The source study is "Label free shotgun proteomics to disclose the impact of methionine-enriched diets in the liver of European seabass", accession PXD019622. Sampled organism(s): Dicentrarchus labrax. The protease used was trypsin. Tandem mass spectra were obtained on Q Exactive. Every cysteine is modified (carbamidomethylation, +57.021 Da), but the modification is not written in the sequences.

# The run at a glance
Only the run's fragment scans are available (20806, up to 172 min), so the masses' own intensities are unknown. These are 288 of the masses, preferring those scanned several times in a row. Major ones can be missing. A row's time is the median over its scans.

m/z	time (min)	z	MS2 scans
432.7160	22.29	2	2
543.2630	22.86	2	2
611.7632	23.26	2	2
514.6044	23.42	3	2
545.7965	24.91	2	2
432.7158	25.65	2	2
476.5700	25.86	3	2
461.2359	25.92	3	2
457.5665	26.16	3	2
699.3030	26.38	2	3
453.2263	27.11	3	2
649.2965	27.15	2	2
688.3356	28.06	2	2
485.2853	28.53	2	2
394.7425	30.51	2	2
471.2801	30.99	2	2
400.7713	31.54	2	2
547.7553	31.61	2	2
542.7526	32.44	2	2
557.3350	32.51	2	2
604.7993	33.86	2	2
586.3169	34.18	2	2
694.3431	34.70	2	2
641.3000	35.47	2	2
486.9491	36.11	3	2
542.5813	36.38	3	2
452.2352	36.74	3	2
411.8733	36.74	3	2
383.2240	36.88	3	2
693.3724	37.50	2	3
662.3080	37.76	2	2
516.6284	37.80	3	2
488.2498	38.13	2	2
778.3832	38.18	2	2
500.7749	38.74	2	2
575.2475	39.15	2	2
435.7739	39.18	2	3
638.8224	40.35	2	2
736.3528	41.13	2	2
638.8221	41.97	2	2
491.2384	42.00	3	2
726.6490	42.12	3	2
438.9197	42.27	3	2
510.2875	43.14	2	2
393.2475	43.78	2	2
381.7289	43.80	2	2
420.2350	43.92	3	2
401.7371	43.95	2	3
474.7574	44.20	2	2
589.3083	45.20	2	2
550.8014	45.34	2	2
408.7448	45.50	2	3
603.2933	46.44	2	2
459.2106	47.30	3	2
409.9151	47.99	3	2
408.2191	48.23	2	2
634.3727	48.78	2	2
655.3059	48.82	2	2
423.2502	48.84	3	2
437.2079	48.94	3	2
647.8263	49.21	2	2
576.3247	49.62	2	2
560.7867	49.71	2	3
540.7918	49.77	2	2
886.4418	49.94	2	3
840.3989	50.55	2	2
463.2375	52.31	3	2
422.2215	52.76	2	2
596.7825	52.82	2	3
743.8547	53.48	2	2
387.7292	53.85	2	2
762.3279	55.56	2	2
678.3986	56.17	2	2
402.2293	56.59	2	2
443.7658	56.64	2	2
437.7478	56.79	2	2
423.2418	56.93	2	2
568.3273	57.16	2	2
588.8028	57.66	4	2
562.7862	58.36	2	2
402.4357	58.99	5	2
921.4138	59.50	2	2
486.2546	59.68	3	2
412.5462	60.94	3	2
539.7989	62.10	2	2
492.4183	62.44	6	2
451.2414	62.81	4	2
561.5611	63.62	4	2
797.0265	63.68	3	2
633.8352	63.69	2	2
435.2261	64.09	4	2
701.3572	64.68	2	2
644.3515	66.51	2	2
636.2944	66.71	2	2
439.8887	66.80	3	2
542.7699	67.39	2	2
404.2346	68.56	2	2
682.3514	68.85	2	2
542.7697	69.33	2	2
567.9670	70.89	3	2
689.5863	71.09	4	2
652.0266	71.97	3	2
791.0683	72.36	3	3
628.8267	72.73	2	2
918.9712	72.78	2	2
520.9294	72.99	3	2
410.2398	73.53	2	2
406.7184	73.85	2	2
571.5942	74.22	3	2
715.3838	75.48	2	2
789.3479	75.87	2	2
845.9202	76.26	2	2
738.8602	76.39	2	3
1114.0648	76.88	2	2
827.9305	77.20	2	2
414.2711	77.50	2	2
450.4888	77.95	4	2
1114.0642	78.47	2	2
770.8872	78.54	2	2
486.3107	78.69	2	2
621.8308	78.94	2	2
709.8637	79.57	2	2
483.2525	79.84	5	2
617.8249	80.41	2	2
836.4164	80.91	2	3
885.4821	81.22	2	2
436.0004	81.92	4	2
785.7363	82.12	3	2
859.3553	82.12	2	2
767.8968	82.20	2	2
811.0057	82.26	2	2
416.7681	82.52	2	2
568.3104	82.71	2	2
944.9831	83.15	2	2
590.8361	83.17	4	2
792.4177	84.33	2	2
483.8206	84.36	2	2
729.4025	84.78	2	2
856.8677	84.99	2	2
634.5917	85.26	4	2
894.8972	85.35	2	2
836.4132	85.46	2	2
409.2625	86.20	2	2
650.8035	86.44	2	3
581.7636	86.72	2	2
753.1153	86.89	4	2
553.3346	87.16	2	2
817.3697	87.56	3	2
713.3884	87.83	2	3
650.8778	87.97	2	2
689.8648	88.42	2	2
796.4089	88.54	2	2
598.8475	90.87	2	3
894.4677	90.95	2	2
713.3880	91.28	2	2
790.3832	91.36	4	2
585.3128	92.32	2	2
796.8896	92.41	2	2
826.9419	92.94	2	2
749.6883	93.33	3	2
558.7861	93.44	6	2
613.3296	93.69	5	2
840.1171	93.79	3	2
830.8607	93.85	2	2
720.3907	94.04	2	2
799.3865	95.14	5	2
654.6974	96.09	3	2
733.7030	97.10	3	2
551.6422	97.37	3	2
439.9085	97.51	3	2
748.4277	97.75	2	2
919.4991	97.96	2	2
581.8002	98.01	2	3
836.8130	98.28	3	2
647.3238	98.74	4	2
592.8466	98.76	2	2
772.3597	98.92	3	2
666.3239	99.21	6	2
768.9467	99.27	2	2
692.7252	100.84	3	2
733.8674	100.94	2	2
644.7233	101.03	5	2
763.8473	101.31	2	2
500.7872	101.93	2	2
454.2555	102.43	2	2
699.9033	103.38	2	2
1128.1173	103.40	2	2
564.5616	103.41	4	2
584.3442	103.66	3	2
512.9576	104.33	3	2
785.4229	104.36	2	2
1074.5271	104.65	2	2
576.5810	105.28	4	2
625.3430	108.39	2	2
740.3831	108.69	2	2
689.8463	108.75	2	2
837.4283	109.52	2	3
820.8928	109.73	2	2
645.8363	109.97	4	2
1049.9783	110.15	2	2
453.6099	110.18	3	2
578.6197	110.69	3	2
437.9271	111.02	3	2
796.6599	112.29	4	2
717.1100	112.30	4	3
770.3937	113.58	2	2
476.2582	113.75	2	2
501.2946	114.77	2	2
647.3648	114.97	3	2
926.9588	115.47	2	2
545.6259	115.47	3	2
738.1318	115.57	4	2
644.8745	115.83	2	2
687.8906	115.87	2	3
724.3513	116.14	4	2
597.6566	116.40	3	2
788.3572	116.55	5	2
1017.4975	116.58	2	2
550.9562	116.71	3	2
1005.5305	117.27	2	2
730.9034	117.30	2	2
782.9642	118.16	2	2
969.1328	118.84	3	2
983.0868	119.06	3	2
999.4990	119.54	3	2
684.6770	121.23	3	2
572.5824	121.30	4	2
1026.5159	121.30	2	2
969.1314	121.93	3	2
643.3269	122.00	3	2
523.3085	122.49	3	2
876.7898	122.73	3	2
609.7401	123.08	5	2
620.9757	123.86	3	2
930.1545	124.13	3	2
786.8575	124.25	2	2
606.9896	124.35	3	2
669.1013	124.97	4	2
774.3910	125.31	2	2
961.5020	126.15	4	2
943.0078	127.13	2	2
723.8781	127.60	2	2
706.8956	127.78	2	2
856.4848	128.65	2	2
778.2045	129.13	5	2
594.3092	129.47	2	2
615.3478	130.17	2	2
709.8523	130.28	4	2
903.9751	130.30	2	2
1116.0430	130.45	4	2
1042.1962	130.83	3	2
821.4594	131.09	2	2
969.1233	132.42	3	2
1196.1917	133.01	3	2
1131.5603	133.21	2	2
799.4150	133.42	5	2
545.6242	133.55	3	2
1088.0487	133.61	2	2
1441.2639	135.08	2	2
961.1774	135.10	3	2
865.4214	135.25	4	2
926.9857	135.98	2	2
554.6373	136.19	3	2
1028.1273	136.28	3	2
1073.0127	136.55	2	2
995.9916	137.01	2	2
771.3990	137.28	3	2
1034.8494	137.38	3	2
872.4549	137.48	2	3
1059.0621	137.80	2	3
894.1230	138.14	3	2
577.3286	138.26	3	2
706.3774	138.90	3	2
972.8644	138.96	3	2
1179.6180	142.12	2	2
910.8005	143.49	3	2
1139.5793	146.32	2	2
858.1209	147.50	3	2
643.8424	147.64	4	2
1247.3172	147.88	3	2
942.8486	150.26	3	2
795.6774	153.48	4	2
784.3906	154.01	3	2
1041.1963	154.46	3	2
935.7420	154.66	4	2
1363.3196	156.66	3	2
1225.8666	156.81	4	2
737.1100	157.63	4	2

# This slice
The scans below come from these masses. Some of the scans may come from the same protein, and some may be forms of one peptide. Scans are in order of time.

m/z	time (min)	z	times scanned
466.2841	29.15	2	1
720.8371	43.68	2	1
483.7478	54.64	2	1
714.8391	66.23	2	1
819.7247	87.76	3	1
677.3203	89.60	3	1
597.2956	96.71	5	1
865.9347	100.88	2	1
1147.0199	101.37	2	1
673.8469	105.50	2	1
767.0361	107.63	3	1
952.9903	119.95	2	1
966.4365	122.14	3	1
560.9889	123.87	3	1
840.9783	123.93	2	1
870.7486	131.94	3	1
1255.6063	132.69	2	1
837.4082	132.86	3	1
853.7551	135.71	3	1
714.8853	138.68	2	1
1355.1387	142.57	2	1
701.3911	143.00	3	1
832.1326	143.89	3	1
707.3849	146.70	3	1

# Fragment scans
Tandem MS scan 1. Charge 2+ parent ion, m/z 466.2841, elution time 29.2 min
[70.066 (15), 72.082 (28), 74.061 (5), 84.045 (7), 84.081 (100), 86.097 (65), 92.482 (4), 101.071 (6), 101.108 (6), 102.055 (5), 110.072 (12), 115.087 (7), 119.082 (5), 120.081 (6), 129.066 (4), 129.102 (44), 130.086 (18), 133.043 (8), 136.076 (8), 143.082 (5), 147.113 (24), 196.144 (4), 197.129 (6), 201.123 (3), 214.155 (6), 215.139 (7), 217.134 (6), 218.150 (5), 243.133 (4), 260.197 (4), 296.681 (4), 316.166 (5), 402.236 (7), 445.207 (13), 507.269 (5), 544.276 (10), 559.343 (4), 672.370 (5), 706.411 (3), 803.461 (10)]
Explained peaks: immonium P = 70.066, immonium V = 72.082, immonium E-H2O = 84.045, immonium K-NH3 = 84.081, immonium L/I = 86.097, a1 = 101.108, immonium E = 102.055, immonium F = 120.081, y1-H2O = 129.102, y1-NH3 = 130.086, y1 = 147.113, y2 = 260.197, int. PFA = 316.166, y7^2 = 402.236, int. PFAE = 445.207, int. PFAEV = 544.276, y5 = 559.343, b6 = 672.370, y6 = 706.411, y7 = 803.461
Proposed peptide: KPFAEVIK [99%]
From: alanine transaminase (gpt, A0A8C4HGV0)

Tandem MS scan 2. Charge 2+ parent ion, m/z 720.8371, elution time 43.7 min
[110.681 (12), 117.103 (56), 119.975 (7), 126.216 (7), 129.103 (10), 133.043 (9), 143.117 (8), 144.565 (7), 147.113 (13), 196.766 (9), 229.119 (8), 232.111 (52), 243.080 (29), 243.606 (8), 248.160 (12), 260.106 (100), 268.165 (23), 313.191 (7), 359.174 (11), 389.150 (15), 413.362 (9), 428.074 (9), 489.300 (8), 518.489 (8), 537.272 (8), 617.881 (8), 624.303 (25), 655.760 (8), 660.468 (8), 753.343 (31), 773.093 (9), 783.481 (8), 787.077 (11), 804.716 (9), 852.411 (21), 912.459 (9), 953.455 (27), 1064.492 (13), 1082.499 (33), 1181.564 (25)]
Explained peaks: y1-H2O = 129.103, immonium C(cam) = 133.043, y1 = 147.113, int. VE = 229.119, a2 = 232.111, y2 = 248.160, b2 = 260.106, b3 = 359.174, int. CVE = 389.150, y5 = 537.272, y6 = 624.303, y7 = 753.343, y8 = 852.411, y9 = 953.455, y10-H2O = 1064.492, y10 = 1082.499, y11 = 1181.564
Proposed peptide: VCVETVESGTMTK [99%]
From: a variant or close relative of Isocitrate dehydrogenase [NADP] (LOC127351665, A0A8P4KP57)

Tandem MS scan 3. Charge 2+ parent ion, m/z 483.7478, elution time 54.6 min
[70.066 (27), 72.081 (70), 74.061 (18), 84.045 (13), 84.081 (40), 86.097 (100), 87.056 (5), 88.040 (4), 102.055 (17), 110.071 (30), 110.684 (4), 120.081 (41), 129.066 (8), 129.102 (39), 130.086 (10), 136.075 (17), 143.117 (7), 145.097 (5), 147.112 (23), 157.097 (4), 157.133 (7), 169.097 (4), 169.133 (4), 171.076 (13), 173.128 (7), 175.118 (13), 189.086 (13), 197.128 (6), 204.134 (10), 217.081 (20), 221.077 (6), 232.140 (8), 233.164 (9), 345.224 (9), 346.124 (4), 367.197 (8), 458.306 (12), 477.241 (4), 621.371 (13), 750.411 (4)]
Explained peaks: a1 = 74.061, immonium E-H2O = 84.045, immonium L/I = 86.097, immonium D = 88.040, immonium E = 102.055, immonium Y = 136.075, y1 = 175.118, a2 = 189.086, b2 = 217.081, y2 = 232.140, y3 = 345.224, b3 = 346.124, y6-NH3^2 = 367.197, y4 = 458.306, y5 = 621.371, y6 = 750.411
Proposed peptide: TDEYLLGR [99%]
From: DAB adaptor protein 2 (dab2, A0A8C4F0X1)

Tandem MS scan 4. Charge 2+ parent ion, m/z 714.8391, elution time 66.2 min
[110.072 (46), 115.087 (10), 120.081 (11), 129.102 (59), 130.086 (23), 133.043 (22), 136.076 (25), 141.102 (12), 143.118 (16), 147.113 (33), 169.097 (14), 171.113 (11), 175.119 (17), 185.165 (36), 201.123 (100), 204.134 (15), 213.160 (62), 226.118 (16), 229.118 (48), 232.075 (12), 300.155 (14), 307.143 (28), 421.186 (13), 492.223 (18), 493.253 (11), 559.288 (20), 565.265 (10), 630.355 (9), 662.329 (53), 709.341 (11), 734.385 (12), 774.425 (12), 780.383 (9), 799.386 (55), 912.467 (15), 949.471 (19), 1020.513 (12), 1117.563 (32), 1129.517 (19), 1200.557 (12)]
Explained peaks: immonium H = 110.072, y1-H2O = 129.102, y1-NH3 = 130.086, immonium C(cam) = 133.043, int. GL-CO = 143.118, y1 = 147.113, int. GL = 171.113, a2 = 201.123, b2 = 229.118, b3 = 300.155, y2 = 307.143, y3 = 421.186, y4 = 492.223, y10^2 = 565.265, y6 = 662.329, y7 = 799.386, y8 = 912.467, y10 = 1129.517, y11 = 1200.557
Proposed peptide: DLAGCIHGLANCK [99%]
From: Isocitrate dehydrogenase [NADP] (LOC127351665, A0A8P4KP57)
Likely co-fragmented peptide: LVVPASQCGSLIGK (2+, m/z 714.90): y2 = 204.134, b2 = 213.160, y7 = 734.385, y9 = 949.471, y10 = 1020.513, y11 = 1117.563

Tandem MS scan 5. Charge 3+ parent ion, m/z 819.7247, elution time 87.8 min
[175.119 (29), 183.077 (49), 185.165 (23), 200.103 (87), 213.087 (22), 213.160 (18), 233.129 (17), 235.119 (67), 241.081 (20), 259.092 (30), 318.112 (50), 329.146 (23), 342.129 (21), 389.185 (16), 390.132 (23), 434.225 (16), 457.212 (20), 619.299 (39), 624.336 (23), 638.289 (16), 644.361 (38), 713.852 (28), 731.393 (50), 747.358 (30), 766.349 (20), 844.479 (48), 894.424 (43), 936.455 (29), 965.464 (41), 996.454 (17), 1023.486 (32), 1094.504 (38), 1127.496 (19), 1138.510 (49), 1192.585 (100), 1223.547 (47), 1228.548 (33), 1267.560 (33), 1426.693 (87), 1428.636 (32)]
Explained peaks: b2-NH3 = 183.077, b2 = 200.103, b3 = 329.146, int. EEM = 390.132, y5 = 624.336, y12^2 = 713.852, y10 = 1192.585, y12 = 1426.693
Proposed peptide: AQEEMIETVPHPLDQDYNSLK [90%]
From: Poly [ADP-ribose] polymerase (A0A8P4FXR8)

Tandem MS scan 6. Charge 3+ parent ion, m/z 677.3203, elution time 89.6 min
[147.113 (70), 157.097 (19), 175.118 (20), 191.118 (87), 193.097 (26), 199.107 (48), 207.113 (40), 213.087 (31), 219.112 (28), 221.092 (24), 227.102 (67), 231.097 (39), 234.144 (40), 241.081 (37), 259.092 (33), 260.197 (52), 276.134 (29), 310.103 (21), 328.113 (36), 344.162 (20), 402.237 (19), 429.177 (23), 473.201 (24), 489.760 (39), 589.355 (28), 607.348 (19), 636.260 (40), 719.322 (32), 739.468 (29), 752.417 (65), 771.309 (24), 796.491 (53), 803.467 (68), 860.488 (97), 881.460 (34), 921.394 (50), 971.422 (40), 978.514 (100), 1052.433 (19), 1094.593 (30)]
Explained peaks: y1 = 147.113, b2-NH3 = 227.102, y2 = 260.197, b4 = 473.201, y8^2 = 489.760, y5 = 589.355, b5 = 636.260, int. PEYTVE = 719.322, y6 = 752.417, y7 = 881.460, y8 = 978.514
Proposed peptide: KDDNYINGMPEYTVEIK isolated at M+1 [90%]

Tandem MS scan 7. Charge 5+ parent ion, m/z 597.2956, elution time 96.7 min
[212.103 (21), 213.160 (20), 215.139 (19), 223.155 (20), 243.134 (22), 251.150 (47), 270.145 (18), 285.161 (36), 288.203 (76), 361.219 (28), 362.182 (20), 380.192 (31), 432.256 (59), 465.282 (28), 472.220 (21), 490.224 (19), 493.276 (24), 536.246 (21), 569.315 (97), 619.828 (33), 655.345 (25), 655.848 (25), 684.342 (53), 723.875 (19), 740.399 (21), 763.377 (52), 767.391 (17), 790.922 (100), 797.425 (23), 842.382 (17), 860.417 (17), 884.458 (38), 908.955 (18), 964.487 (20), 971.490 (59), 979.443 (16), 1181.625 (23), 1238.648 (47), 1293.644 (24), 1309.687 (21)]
Explained peaks: int. PN = 212.103, int. LE-CO = 215.139, int. LH-CO = 223.155, int. LE = 243.134, int. LH = 251.150, y5^2 = 285.161, y3 = 361.219, int. ELH-H2O = 362.182, int. ELH = 380.192, y4 = 432.256, int. PPNY = 472.220, int. LELH = 493.276, y5 = 569.315, y12^2 = 619.828, y13^2 = 655.345, y13^2 13C = 655.848, y6 = 684.342, y14^2 = 723.875, y21^3 = 763.377, y15^2 = 767.391, y7 = 797.425, y8 = 884.458, y17^2 = 908.955, y9 = 971.490, y11 = 1181.625, y12 = 1238.648, y13 = 1309.687
Proposed peptide: SDLELHPPNYPWSHAGPLSSLDHASVR [99%]
From: Cytochrome c1, heme protein, mitochondrial (LOC127371142, A0A8C4ENC9)

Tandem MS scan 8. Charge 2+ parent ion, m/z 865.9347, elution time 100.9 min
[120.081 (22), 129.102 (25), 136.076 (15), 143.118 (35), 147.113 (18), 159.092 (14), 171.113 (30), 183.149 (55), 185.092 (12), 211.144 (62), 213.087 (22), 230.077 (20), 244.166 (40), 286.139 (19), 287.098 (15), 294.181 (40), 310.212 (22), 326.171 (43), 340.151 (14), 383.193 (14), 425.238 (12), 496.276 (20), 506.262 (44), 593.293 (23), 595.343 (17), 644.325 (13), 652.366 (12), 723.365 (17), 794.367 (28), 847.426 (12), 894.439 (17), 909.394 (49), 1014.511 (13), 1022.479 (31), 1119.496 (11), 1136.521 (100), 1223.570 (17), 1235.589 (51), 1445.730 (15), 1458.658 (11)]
Explained peaks: immonium F = 120.081, y1-H2O = 129.102, a2 = 143.118, y1 = 147.113, b2 = 171.113, int. PL-CO = 183.149, int. SP = 185.092, int. PL = 211.144, int. DP = 213.087, b3 = 286.139, y2 = 294.181, int. PLV = 310.212, int. DPL = 326.171, b4 = 383.193, int. VDPL = 425.238, b5 = 496.276, y4 = 506.262, y5 = 593.293, b6 = 595.343, int. PLVNLD = 652.366, y13^2 = 723.365, y7 = 794.367, y8 = 909.394, y9 = 1022.479, y10-NH3 = 1119.496, y10 = 1136.521, y11 = 1235.589, y13 = 1445.730
Proposed peptide: AVDPLVNLDSNSPDFK [99%]
From: RNA transcription, translation and transport factor protein (rtraf, A0A8P4KFZ1)

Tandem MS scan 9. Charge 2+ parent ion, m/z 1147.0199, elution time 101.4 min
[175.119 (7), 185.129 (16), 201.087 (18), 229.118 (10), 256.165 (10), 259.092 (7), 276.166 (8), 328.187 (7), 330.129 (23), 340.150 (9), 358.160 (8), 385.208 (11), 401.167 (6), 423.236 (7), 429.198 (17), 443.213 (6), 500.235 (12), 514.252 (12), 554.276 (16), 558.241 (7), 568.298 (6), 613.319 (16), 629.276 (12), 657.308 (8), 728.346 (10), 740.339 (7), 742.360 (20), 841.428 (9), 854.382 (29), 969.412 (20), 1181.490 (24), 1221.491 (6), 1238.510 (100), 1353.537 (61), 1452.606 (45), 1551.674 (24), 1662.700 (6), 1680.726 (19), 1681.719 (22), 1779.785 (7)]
Explained peaks: y1 = 175.119, b2 = 185.129, int. AE = 201.087, int. EV = 229.118, b3 = 256.165, int. EE = 259.092, y2 = 276.166, int. VEV = 328.187, int. AEE = 330.129, int. EEV-H2O = 340.150, int. EEV = 358.160, b4 = 385.208, y3 = 423.236, int. AEEV = 429.198, int. IAEE = 443.213, b5 = 514.252, y4 = 554.276, b6 = 613.319, y6 = 740.339, b7 = 742.360, b8 = 841.428, y7 = 854.382, y8 = 969.412, y10 = 1181.490, y11-NH3 = 1221.491, y11 = 1238.510, y12 = 1353.537, y13 = 1452.606, y14 = 1551.674, y15-H2O = 1662.700, y15 = 1680.726, y15 13C = 1681.719, y16 = 1779.785
Proposed peptide: AIAEEVEVVDGPDDNGEMFTR [99%]
From: Cytochrome c1, heme protein, mitochondrial (LOC127371142, A0A8C4ENC9)

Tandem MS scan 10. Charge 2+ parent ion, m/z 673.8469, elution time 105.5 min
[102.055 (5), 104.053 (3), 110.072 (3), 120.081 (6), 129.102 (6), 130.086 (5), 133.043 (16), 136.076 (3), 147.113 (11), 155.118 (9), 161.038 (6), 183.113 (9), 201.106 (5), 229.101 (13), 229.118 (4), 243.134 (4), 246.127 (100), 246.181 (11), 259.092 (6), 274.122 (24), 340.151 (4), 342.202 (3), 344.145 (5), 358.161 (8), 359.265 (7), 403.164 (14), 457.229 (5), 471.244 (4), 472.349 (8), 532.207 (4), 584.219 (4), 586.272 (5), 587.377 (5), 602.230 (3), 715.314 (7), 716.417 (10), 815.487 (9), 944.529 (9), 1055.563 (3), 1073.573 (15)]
Explained peaks: immonium E = 102.055, y1-H2O = 129.102, y1-NH3 = 130.086, a1 = 133.043, y1 = 147.113, int. EV = 229.118, int. LE = 243.134, a2 = 246.127, y2 = 246.181, int. EE = 259.092, b2 = 274.122, int. EEV-H2O = 340.151, int. DLI = 342.202, int. VED = 344.145, int. EEV = 358.161, y3 = 359.265, b3 = 403.164, int. VEDL = 457.229, int. LEEV = 471.244, y4 = 472.349, b4 = 532.207, y5 = 587.377, y6 = 716.417, y7 = 815.487, y8 = 944.529, y9-H2O = 1055.563, y9 = 1073.573
Proposed peptide: CLEEVEDLIVK [99%]
From: 4-aminobutyrate aminotransferase, mitochondrial (abat, A0A8C4DWR6)

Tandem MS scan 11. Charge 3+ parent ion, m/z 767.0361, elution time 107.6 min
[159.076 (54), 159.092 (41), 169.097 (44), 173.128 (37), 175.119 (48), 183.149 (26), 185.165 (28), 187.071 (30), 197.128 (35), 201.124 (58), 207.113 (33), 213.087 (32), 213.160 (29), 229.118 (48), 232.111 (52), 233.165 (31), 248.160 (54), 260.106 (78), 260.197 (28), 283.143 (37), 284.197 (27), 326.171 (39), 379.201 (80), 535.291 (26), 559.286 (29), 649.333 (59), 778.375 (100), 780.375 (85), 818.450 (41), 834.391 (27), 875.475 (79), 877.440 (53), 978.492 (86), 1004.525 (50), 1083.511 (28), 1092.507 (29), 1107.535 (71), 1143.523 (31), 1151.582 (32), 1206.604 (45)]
Explained peaks: a2 = 207.113, y2 = 248.160, y3 = 379.201, y5 = 535.291, b5-H2O = 559.286, y6 = 649.333, y7 = 778.375, b7 = 834.391, y8 = 877.440, y9 = 978.492, y10 = 1107.535, y11 = 1206.604
Proposed peptide: FSQTLEQVCVETVENGVMTK [99%]
From: Isocitrate dehydrogenase [NADP] (LOC127351665, A0A8P4KP57)

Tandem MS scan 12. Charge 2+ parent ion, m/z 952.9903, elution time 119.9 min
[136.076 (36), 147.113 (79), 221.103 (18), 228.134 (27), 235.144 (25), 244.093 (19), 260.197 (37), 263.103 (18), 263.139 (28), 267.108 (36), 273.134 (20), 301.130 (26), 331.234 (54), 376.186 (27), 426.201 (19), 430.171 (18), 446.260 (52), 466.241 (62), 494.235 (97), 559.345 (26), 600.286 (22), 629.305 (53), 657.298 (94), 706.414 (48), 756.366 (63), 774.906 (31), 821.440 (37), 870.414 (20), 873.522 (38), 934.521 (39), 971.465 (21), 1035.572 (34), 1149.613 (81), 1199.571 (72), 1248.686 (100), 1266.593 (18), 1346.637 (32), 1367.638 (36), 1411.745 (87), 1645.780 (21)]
Explained peaks: immonium Y = 136.076, y1 = 147.113, b2 = 228.134, int. YV-CO = 235.144, int. NE = 244.093, y2 = 260.197, int. DF = 263.103, int. YV = 263.139, int. EH = 267.108, int. HY-CO = 273.134, int. HY = 301.130, y3 = 331.234, int. LDF = 376.186, int. EHY = 430.171, y4 = 446.260, a4 = 466.241, b4 = 494.235, y5 = 559.345, b10^2 = 600.286, a5 = 629.305, b5 = 657.298, y6 = 706.414, b6 = 756.366, y13^2 = 774.906, y7 = 821.440, b7 = 870.414, y8 = 934.521, b8 = 971.465, y9 = 1035.572, y10 = 1149.613, b10 = 1199.571, y11 = 1248.686, b11 = 1346.637, y12 = 1411.745, b14 = 1645.780
Proposed peptide: LNEHYVNTLDFLDAIK [99%]
From: Isocitrate dehydrogenase [NADP] (LOC127351665, A0A8P4KP57)

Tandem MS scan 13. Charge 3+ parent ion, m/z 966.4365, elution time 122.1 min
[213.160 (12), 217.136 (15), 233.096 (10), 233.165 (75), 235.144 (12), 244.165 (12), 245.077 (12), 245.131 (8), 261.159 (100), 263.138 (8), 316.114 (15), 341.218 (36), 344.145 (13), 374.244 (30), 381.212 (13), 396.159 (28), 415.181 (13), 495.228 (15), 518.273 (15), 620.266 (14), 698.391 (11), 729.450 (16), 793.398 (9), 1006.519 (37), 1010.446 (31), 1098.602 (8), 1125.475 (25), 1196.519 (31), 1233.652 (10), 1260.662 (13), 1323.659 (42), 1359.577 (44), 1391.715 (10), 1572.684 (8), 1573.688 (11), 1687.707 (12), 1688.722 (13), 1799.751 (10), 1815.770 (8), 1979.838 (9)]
Explained peaks: int. LM-CO = 217.136, a2 = 233.165, int. VY-CO = 235.144, int. DE = 245.077, int. LM = 245.131, b2 = 261.159, int. VY = 263.138, int. ADE = 316.114, int. DEV = 344.145, b3 = 374.244, y3 = 381.212, int. ADEV = 415.181, y4 = 518.273, y6 = 793.398, y8 = 1010.446, y9 = 1125.475, y10 = 1196.519, y11 = 1359.577, y13 = 1572.684, y13 13C = 1573.688, y14 = 1687.707, y14 13C = 1688.722, y15 = 1815.770
Proposed peptide: LFLMADEVYQDNVYADGCQFHSFK [99%]
From: alanine transaminase (gpt, A0A8C4HGV0)

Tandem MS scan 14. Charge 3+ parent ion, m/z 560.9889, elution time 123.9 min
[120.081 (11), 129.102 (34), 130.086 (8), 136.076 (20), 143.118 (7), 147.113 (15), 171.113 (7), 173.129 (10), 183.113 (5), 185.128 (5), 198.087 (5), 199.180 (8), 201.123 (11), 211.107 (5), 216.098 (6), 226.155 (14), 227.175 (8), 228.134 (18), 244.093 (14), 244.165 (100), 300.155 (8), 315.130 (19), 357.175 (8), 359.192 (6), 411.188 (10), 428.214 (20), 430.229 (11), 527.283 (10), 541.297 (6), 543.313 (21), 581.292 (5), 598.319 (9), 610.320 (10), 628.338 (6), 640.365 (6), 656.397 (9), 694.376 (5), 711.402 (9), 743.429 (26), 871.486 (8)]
Explained peaks: y1-H2O = 129.102, y1-NH3 = 130.086, int. VA-CO = 143.118, y1 = 147.113, int. VA = 171.113, int. SI-CO = 173.129, int. SI-H2O = 183.113, int. AI = 185.128, int. QS-H2O = 198.087, int. II-CO = 199.180, int. SI = 201.123, b2-NH3 = 211.107, int. QS = 216.098, y2-H2O = 226.155, int. II = 227.175, b2 = 228.134, int. NE = 244.093, y2 = 244.165, int. IAD = 300.155, int. NEA = 315.130, b3 = 357.175, y3 = 359.192, b4-NH3 = 411.188, b4 = 428.214, y4 = 430.229, b5 = 541.297, y5 = 543.313, b6 = 640.365, y6 = 656.397, b7-NH3 = 694.376, b7 = 711.402, y7 = 743.429, y8 = 871.486
Proposed peptide: INEAIVAVQSIIADPK [99%]
From: RNA transcription, translation and transport factor protein (rtraf, A0A8P4KFZ1)

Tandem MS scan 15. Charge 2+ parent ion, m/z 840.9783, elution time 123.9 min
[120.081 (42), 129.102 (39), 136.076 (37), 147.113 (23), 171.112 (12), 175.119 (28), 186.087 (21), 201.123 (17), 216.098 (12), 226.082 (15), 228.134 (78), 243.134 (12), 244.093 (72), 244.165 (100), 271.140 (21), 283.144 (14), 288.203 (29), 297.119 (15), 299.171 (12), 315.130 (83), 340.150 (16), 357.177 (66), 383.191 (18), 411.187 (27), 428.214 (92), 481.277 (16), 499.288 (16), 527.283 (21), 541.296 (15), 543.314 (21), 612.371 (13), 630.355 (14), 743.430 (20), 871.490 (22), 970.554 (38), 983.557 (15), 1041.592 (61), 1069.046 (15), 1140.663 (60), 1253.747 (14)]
The same neutral mass as scan 14, in a different charge state and at about the same time. Shared peaks include scan 14's b3, b4, b5, y1, y2, y5, y7 and y8.
Explained peaks: y1-H2O = 129.102, y1 = 147.113, int. VA = 171.112, int. SI = 201.123, int. QS = 216.098, int. NE-H2O = 226.082, b2 = 228.134, int. NE = 244.093, y2 = 244.165, int. NEA-H2O = 297.119, int. AVQ = 299.171, int. NEA = 315.130, b3-NH3 = 340.150, b3 = 357.177, b4-NH3 = 411.187, b4 = 428.214, b5 = 541.296, y5 = 543.314, y7 = 743.430, y8 = 871.490, y9 = 970.554, y10 = 1041.592, y11 = 1140.663, y12 = 1253.747
Proposed peptide: INEAIVAVQSIIADPK [99%]
From: RNA transcription, translation and transport factor protein (rtraf, A0A8P4KFZ1)

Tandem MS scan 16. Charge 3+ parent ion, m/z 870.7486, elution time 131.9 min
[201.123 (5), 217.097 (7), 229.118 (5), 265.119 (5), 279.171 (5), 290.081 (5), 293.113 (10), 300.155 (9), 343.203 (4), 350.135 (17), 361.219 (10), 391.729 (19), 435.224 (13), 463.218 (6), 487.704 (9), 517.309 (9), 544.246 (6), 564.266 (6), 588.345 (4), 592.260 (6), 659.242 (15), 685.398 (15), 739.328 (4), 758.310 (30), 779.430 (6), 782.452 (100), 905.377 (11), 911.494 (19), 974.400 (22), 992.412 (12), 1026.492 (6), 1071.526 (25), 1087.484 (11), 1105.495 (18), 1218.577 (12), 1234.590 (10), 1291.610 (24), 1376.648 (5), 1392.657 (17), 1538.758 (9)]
Explained peaks: int. SL = 201.123, int. CE = 290.081, y7^2 = 343.203, y3 = 361.219, y8^2 = 391.729, int. LTGY = 435.224, b9-H2O^2 = 487.704, y5 = 517.309, b10-H2O^2 = 544.246, y6 = 588.345, b6 = 659.242, y7 = 685.398, b7 = 758.310, y8 = 782.452, b8 = 905.377, y9 = 911.494, b9-H2O = 974.400, b9 = 992.412, y10 = 1071.526, b10-H2O = 1087.484, b10 = 1105.495, b11 = 1218.577, y11 = 1234.590, y12 = 1291.610, b13 = 1376.648, y13 = 1392.657
Proposed peptide: HGGEDYVFSLLTGYCEPPAGVSVR [99%]
From: Cytochrome c1, heme protein, mitochondrial (LOC127371142, A0A8C4ENC9)

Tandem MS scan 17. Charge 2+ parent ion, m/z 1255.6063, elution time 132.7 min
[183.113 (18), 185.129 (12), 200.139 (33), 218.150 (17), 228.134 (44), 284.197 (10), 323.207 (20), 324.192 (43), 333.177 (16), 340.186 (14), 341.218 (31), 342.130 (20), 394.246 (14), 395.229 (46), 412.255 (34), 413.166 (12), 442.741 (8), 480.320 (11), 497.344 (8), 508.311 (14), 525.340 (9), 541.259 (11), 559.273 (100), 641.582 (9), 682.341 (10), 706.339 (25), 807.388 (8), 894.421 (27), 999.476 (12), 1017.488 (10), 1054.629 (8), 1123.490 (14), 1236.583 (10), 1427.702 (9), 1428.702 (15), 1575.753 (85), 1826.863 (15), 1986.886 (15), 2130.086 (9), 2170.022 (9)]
Explained peaks: int. LA = 185.129, a2 = 200.139, y2 = 218.150, b2 = 228.134, int. VLA = 284.197, b3-H2O = 323.207, b3-NH3 = 324.192, y3 = 333.177, int. PEL = 340.186, b3 = 341.218, int. PED = 342.130, b4-H2O = 394.246, b4-NH3 = 395.229, b4 = 412.255, int. PEDA = 413.166, a5 = 497.344, b5-NH3 = 508.311, b5 = 525.340, y5-H2O = 541.259, y5 = 559.273, int. PELLND = 682.341, y6 = 706.339, y7 = 807.388, y8 = 894.421, y10 = 1123.490, y11 = 1236.583, y14 = 1575.753
Proposed peptide: QVLALCSYPELLNDSTFPEDAK [99%]
From: alanine transaminase (gpt, A0A8C4HGV0)

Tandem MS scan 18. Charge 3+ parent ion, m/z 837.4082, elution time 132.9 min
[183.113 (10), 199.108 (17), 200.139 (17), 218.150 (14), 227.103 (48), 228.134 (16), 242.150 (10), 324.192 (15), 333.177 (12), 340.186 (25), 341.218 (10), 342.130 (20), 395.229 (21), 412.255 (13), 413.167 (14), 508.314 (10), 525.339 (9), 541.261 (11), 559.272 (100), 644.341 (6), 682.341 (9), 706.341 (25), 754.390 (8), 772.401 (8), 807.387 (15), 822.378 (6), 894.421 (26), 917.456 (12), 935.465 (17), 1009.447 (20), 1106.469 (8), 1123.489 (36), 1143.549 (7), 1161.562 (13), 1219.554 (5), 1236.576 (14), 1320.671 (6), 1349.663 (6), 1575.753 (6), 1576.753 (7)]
The same neutral mass as scan 17, in a different charge state and at about the same time. The peaks in common include that scan's y3, y5, y6, y7, y8, y10, y11 and y14.
Explained peaks: int. PE-CO = 199.108, a2 = 200.139, y2 = 218.150, int. PE = 227.103, b2 = 228.134, b3-NH3 = 324.192, y3 = 333.177, int. PEL = 340.186, b3 = 341.218, int. PED = 342.130, b4-NH3 = 395.229, b4 = 412.255, int. PEDA = 413.167, b5-NH3 = 508.314, b5 = 525.339, y5-H2O = 541.261, y5 = 559.272, int. PELLND = 682.341, y6 = 706.341, b7-H2O = 754.390, b7 = 772.401, y7 = 807.387, y8 = 894.421, b8-H2O = 917.456, b8 = 935.465, y9 = 1009.447, y10-NH3 = 1106.469, y10 = 1123.489, b10-H2O = 1143.549, b10 = 1161.562, y11-NH3 = 1219.554, y11 = 1236.576, y12 = 1349.663, y14 = 1575.753, y14 13C = 1576.753
Proposed peptide: QVLALCSYPELLNDSTFPEDAK [99%]
From: alanine transaminase (gpt, A0A8C4HGV0)

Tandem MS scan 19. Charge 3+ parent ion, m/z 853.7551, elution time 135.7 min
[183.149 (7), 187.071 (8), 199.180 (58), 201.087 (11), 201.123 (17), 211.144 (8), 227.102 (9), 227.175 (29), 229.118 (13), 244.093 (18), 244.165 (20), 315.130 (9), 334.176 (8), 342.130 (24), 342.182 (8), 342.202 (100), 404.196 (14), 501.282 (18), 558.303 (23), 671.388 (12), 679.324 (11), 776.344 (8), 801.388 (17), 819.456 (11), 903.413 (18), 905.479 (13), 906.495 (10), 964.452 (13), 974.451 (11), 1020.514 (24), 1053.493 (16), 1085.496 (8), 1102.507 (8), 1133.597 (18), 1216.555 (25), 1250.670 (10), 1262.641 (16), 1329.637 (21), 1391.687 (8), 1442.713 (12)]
Explained peaks: int. LP-CO = 183.149, a2 = 199.180, int. ID-CO = 201.123, int. LP = 211.144, int. PE = 227.102, b2 = 227.175, int. ID = 229.118, y2 = 244.165, int. PED = 342.130, b3 = 342.202, y3 = 404.196, y5 = 679.324, y7 = 903.413, y8 = 974.451, y9 = 1102.507, y10 = 1216.555, y11 = 1329.637, y12 = 1442.713
Proposed peptide: LIDLPEDYSALLNQASHFQCPK [99%]
From: E3 ubiquitin-protein ligase (ubr1, A0A8C4GMN2)

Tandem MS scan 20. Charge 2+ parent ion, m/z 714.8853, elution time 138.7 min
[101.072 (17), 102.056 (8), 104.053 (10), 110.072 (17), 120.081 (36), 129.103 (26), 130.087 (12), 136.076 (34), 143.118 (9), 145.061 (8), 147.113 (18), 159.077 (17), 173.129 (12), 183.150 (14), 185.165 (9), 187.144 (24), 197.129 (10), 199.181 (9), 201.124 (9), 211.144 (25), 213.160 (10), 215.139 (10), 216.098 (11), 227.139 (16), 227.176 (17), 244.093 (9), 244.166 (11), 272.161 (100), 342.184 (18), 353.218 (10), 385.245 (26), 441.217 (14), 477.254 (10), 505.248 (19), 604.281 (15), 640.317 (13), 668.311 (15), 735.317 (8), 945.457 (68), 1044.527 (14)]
Explained peaks: immonium M = 104.053, y1-H2O = 129.103, y1-NH3 = 130.087, immonium Y = 136.076, y1 = 147.113, b2 = 159.077, int. PL-CO = 183.150, int. LV-CO = 185.165, int. VP = 197.129, int. IL-CO = 199.181, int. PL = 211.144, int. LV = 213.160, int. IL = 227.176, a3 = 244.166, b3 = 272.161, int. PLM = 342.184, b4 = 385.245, y3 = 441.217, int. PLMY = 505.248, y4 = 604.281, int. PLMYY = 668.311, y5 = 735.317, y7 = 945.457, y8 = 1044.527
Proposed peptide: SAILVPLMYYMK [99%]
From: Cytochrome c1, heme protein, mitochondrial (LOC127371142, A0A8C4ENC9)

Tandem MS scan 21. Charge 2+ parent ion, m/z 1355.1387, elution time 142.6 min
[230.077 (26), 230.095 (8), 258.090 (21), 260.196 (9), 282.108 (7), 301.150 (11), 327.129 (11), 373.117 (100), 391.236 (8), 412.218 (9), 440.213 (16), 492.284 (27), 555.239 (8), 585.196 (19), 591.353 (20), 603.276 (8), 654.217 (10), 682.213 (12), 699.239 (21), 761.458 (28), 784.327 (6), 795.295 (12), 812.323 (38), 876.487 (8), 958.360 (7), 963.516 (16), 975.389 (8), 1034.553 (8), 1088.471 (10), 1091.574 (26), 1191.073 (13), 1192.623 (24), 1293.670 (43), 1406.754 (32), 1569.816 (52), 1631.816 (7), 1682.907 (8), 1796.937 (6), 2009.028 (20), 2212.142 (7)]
Explained peaks: b3 = 230.077, int. PC-CO = 230.095, int. PC = 258.090, y2 = 260.196, int. PDN = 327.129, int. PCD = 373.117, y3 = 391.236, int. PDNI = 440.213, y4 = 492.284, int. PCDPD = 585.196, y5 = 591.353, int. PDNIY = 603.276, int. PCDPDN = 699.239, y7 = 761.458, y8 = 876.487, y9 = 963.516, y10 = 1034.553, y11 = 1091.574, y22^2 = 1191.073, y12 = 1192.623, y13 = 1293.670, y14 = 1406.754, y15 = 1569.816, y16 = 1682.907, y17 = 1796.937, y19 = 2009.028
Proposed peptide: DGGVPCDPDNIYLTTGASDGIVTMLK [99%]
From: alanine transaminase (gpt, A0A8C4HGV0)

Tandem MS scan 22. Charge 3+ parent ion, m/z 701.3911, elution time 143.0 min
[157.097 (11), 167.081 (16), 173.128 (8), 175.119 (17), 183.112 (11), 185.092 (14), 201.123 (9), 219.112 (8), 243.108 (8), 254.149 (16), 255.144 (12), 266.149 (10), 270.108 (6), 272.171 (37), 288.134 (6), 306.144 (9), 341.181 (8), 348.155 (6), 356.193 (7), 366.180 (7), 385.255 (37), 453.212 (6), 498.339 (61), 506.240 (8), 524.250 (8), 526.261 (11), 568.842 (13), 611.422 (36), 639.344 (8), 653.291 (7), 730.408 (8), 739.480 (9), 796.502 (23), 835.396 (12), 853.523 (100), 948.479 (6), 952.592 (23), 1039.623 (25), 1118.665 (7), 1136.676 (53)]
Explained peaks: int. VG = 157.097, int. PS-H2O = 167.081, a2 = 173.128, y1 = 175.119, b2-H2O = 183.112, int. PS = 185.092, b2 = 201.123, int. AF = 219.112, int. GGQ = 243.108, b3-H2O = 254.149, y2-NH3 = 255.144, y2 = 272.171, int. SAF-H2O = 288.134, int. SAF = 306.144, int. PSVG = 341.181, int. FAE = 348.155, int. GGQI = 356.193, int. AFF = 366.180, y3 = 385.255, int. SAFF = 453.212, y4 = 498.339, int. PSVGGQ = 526.261, y11^2 = 568.842, y5 = 611.422, y6 = 739.480, y7 = 796.502, b8-H2O = 835.396, y8 = 853.523, b9-H2O = 948.479, y9 = 952.592, y10 = 1039.623, y11-H2O = 1118.665, y11 = 1136.676
Proposed peptide: ISAFFAESLPSVGGQIILPR [99%]
From: 5-phosphohydroxy-L-lysine phospho-lyase (phykpl, A0A8C4FHC4)

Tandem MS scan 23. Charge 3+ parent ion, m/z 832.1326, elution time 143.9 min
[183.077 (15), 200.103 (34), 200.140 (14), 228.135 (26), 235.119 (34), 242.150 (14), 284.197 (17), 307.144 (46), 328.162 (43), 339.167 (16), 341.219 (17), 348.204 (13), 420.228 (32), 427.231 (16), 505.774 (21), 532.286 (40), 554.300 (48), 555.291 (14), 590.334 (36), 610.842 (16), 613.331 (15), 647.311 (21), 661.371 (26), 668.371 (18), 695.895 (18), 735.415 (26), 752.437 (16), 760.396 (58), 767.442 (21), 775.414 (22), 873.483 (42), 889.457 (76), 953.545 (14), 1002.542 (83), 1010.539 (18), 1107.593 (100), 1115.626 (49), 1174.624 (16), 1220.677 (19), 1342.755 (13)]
Explained peaks: -
Proposed peptide: unassigned

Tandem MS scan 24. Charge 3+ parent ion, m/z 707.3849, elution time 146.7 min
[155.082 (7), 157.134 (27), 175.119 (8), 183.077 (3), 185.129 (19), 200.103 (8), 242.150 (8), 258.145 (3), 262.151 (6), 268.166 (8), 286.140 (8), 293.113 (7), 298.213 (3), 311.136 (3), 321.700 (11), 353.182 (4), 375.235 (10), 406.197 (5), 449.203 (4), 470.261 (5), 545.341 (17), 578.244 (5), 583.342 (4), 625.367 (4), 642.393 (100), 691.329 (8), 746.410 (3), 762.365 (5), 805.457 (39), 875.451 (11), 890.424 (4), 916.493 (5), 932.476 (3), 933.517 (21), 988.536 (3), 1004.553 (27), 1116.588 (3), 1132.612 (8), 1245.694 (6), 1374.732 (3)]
Explained peaks: int. PG = 155.082, a2 = 157.134, y1 = 175.119, b2 = 185.129, int. QA = 200.103, int. LQ = 242.150, y2 = 262.151, int. PGI = 268.166, int. LN[Deamidated]G = 286.140, int. YE = 293.113, b3 = 298.213, y6^2 = 321.700, y3 = 375.235, int. LYE = 406.197, int. N[Deamidated]GLY = 449.203, b5 = 470.261, y5 = 545.341, b6 = 583.342, y6-NH3 = 625.367, y6 = 642.393, b7 = 746.410, y7 = 805.457, b8 = 875.451, y8-NH3 = 916.493, y8 = 933.517, b9 = 988.536, y9 = 1004.553, b10 = 1116.588, y10 = 1132.612, y11 = 1245.694, y12 = 1374.732
Proposed peptide: ALLN[Deamidated]GLYELQAQYPGILSR [98%]
From: 4-aminobutyrate aminotransferase, mitochondrial (abat, A0A8C4DWR6)

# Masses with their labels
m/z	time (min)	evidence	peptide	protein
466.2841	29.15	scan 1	KPFAEVIK	gpt
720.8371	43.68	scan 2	VCVETVESGTMTK	a variant or close relative of Isocitrate dehydrogenase [NADP] (A0A8P4KP57)
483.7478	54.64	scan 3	TDEYLLGR	dab2
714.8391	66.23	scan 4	DLAGCIHGLANCK	Isocitrate dehydrogenase [NADP] (A0A8P4KP57)
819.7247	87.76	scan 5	AQEEMIETVPHPLDQDYNSLK	Poly [ADP-ribose] polymerase (A0A8P4FXR8)
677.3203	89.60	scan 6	KDDNYINGMPEYTVEIK isolated at M+1	-
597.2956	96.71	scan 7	SDLELHPPNYPWSHAGPLSSLDHASVR	Cytochrome c1, heme protein, mitochondrial (A0A8C4ENC9)
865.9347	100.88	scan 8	AVDPLVNLDSNSPDFK	rtraf
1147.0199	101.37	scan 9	AIAEEVEVVDGPDDNGEMFTR	Cytochrome c1, heme protein, mitochondrial (A0A8C4ENC9)
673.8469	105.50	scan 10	CLEEVEDLIVK	abat
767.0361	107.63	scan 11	FSQTLEQVCVETVENGVMTK	Isocitrate dehydrogenase [NADP] (A0A8P4KP57)
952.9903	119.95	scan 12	LNEHYVNTLDFLDAIK	Isocitrate dehydrogenase [NADP] (A0A8P4KP57)
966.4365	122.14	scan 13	LFLMADEVYQDNVYADGCQFHSFK	gpt
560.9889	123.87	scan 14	INEAIVAVQSIIADPK	rtraf
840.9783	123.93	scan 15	INEAIVAVQSIIADPK	rtraf
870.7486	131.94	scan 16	HGGEDYVFSLLTGYCEPPAGVSVR	Cytochrome c1, heme protein, mitochondrial (A0A8C4ENC9)
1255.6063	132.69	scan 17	QVLALCSYPELLNDSTFPEDAK	gpt
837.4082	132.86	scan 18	QVLALCSYPELLNDSTFPEDAK	gpt
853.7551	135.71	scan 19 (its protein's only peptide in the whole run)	LIDLPEDYSALLNQASHFQCPK	ubr1 (rests on one peptide)
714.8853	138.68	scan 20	SAILVPLMYYMK	Cytochrome c1, heme protein, mitochondrial (A0A8C4ENC9)
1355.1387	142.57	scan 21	DGGVPCDPDNIYLTTGASDGIVTMLK	gpt
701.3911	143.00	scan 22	ISAFFAESLPSVGGQIILPR	phykpl
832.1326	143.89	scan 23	unassigned	-
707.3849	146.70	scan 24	ALLN[Deamidated]GLYELQAQYPGILSR	abat

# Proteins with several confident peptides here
- Scans 1, 13, 17, 18 and 21: 4 peptides of alanine transaminase (gpt, A0A8C4HGV0). These scans cover residues 136-143, 162-183, 222-247 and 345-368 of its 573 residues.
- Scans 2, 4, 11 and 12: 4 peptides of Isocitrate dehydrogenase [NADP] (LOC127351665, A0A8P4KP57) or of its close relatives.
- Scans 7, 9, 16 and 20: 4 peptides of Cytochrome c1, heme protein, mitochondrial (LOC127371142, A0A8C4ENC9). These scans cover residues 67-93, 129-149, 187-210 and 278-289 of its 307 residues.
- Scans 8, 14 and 15: 2 peptides of RNA transcription, translation and transport factor protein (rtraf, A0A8P4KFZ1). These scans cover residues 114-129 and 217-232 of its 242 residues.
- Scans 10 and 24: 2 peptides of 4-aminobutyrate aminotransferase, mitochondrial (abat, A0A8C4DWR6). These scans cover residues 271-281 and 416-434 of its 502 residues.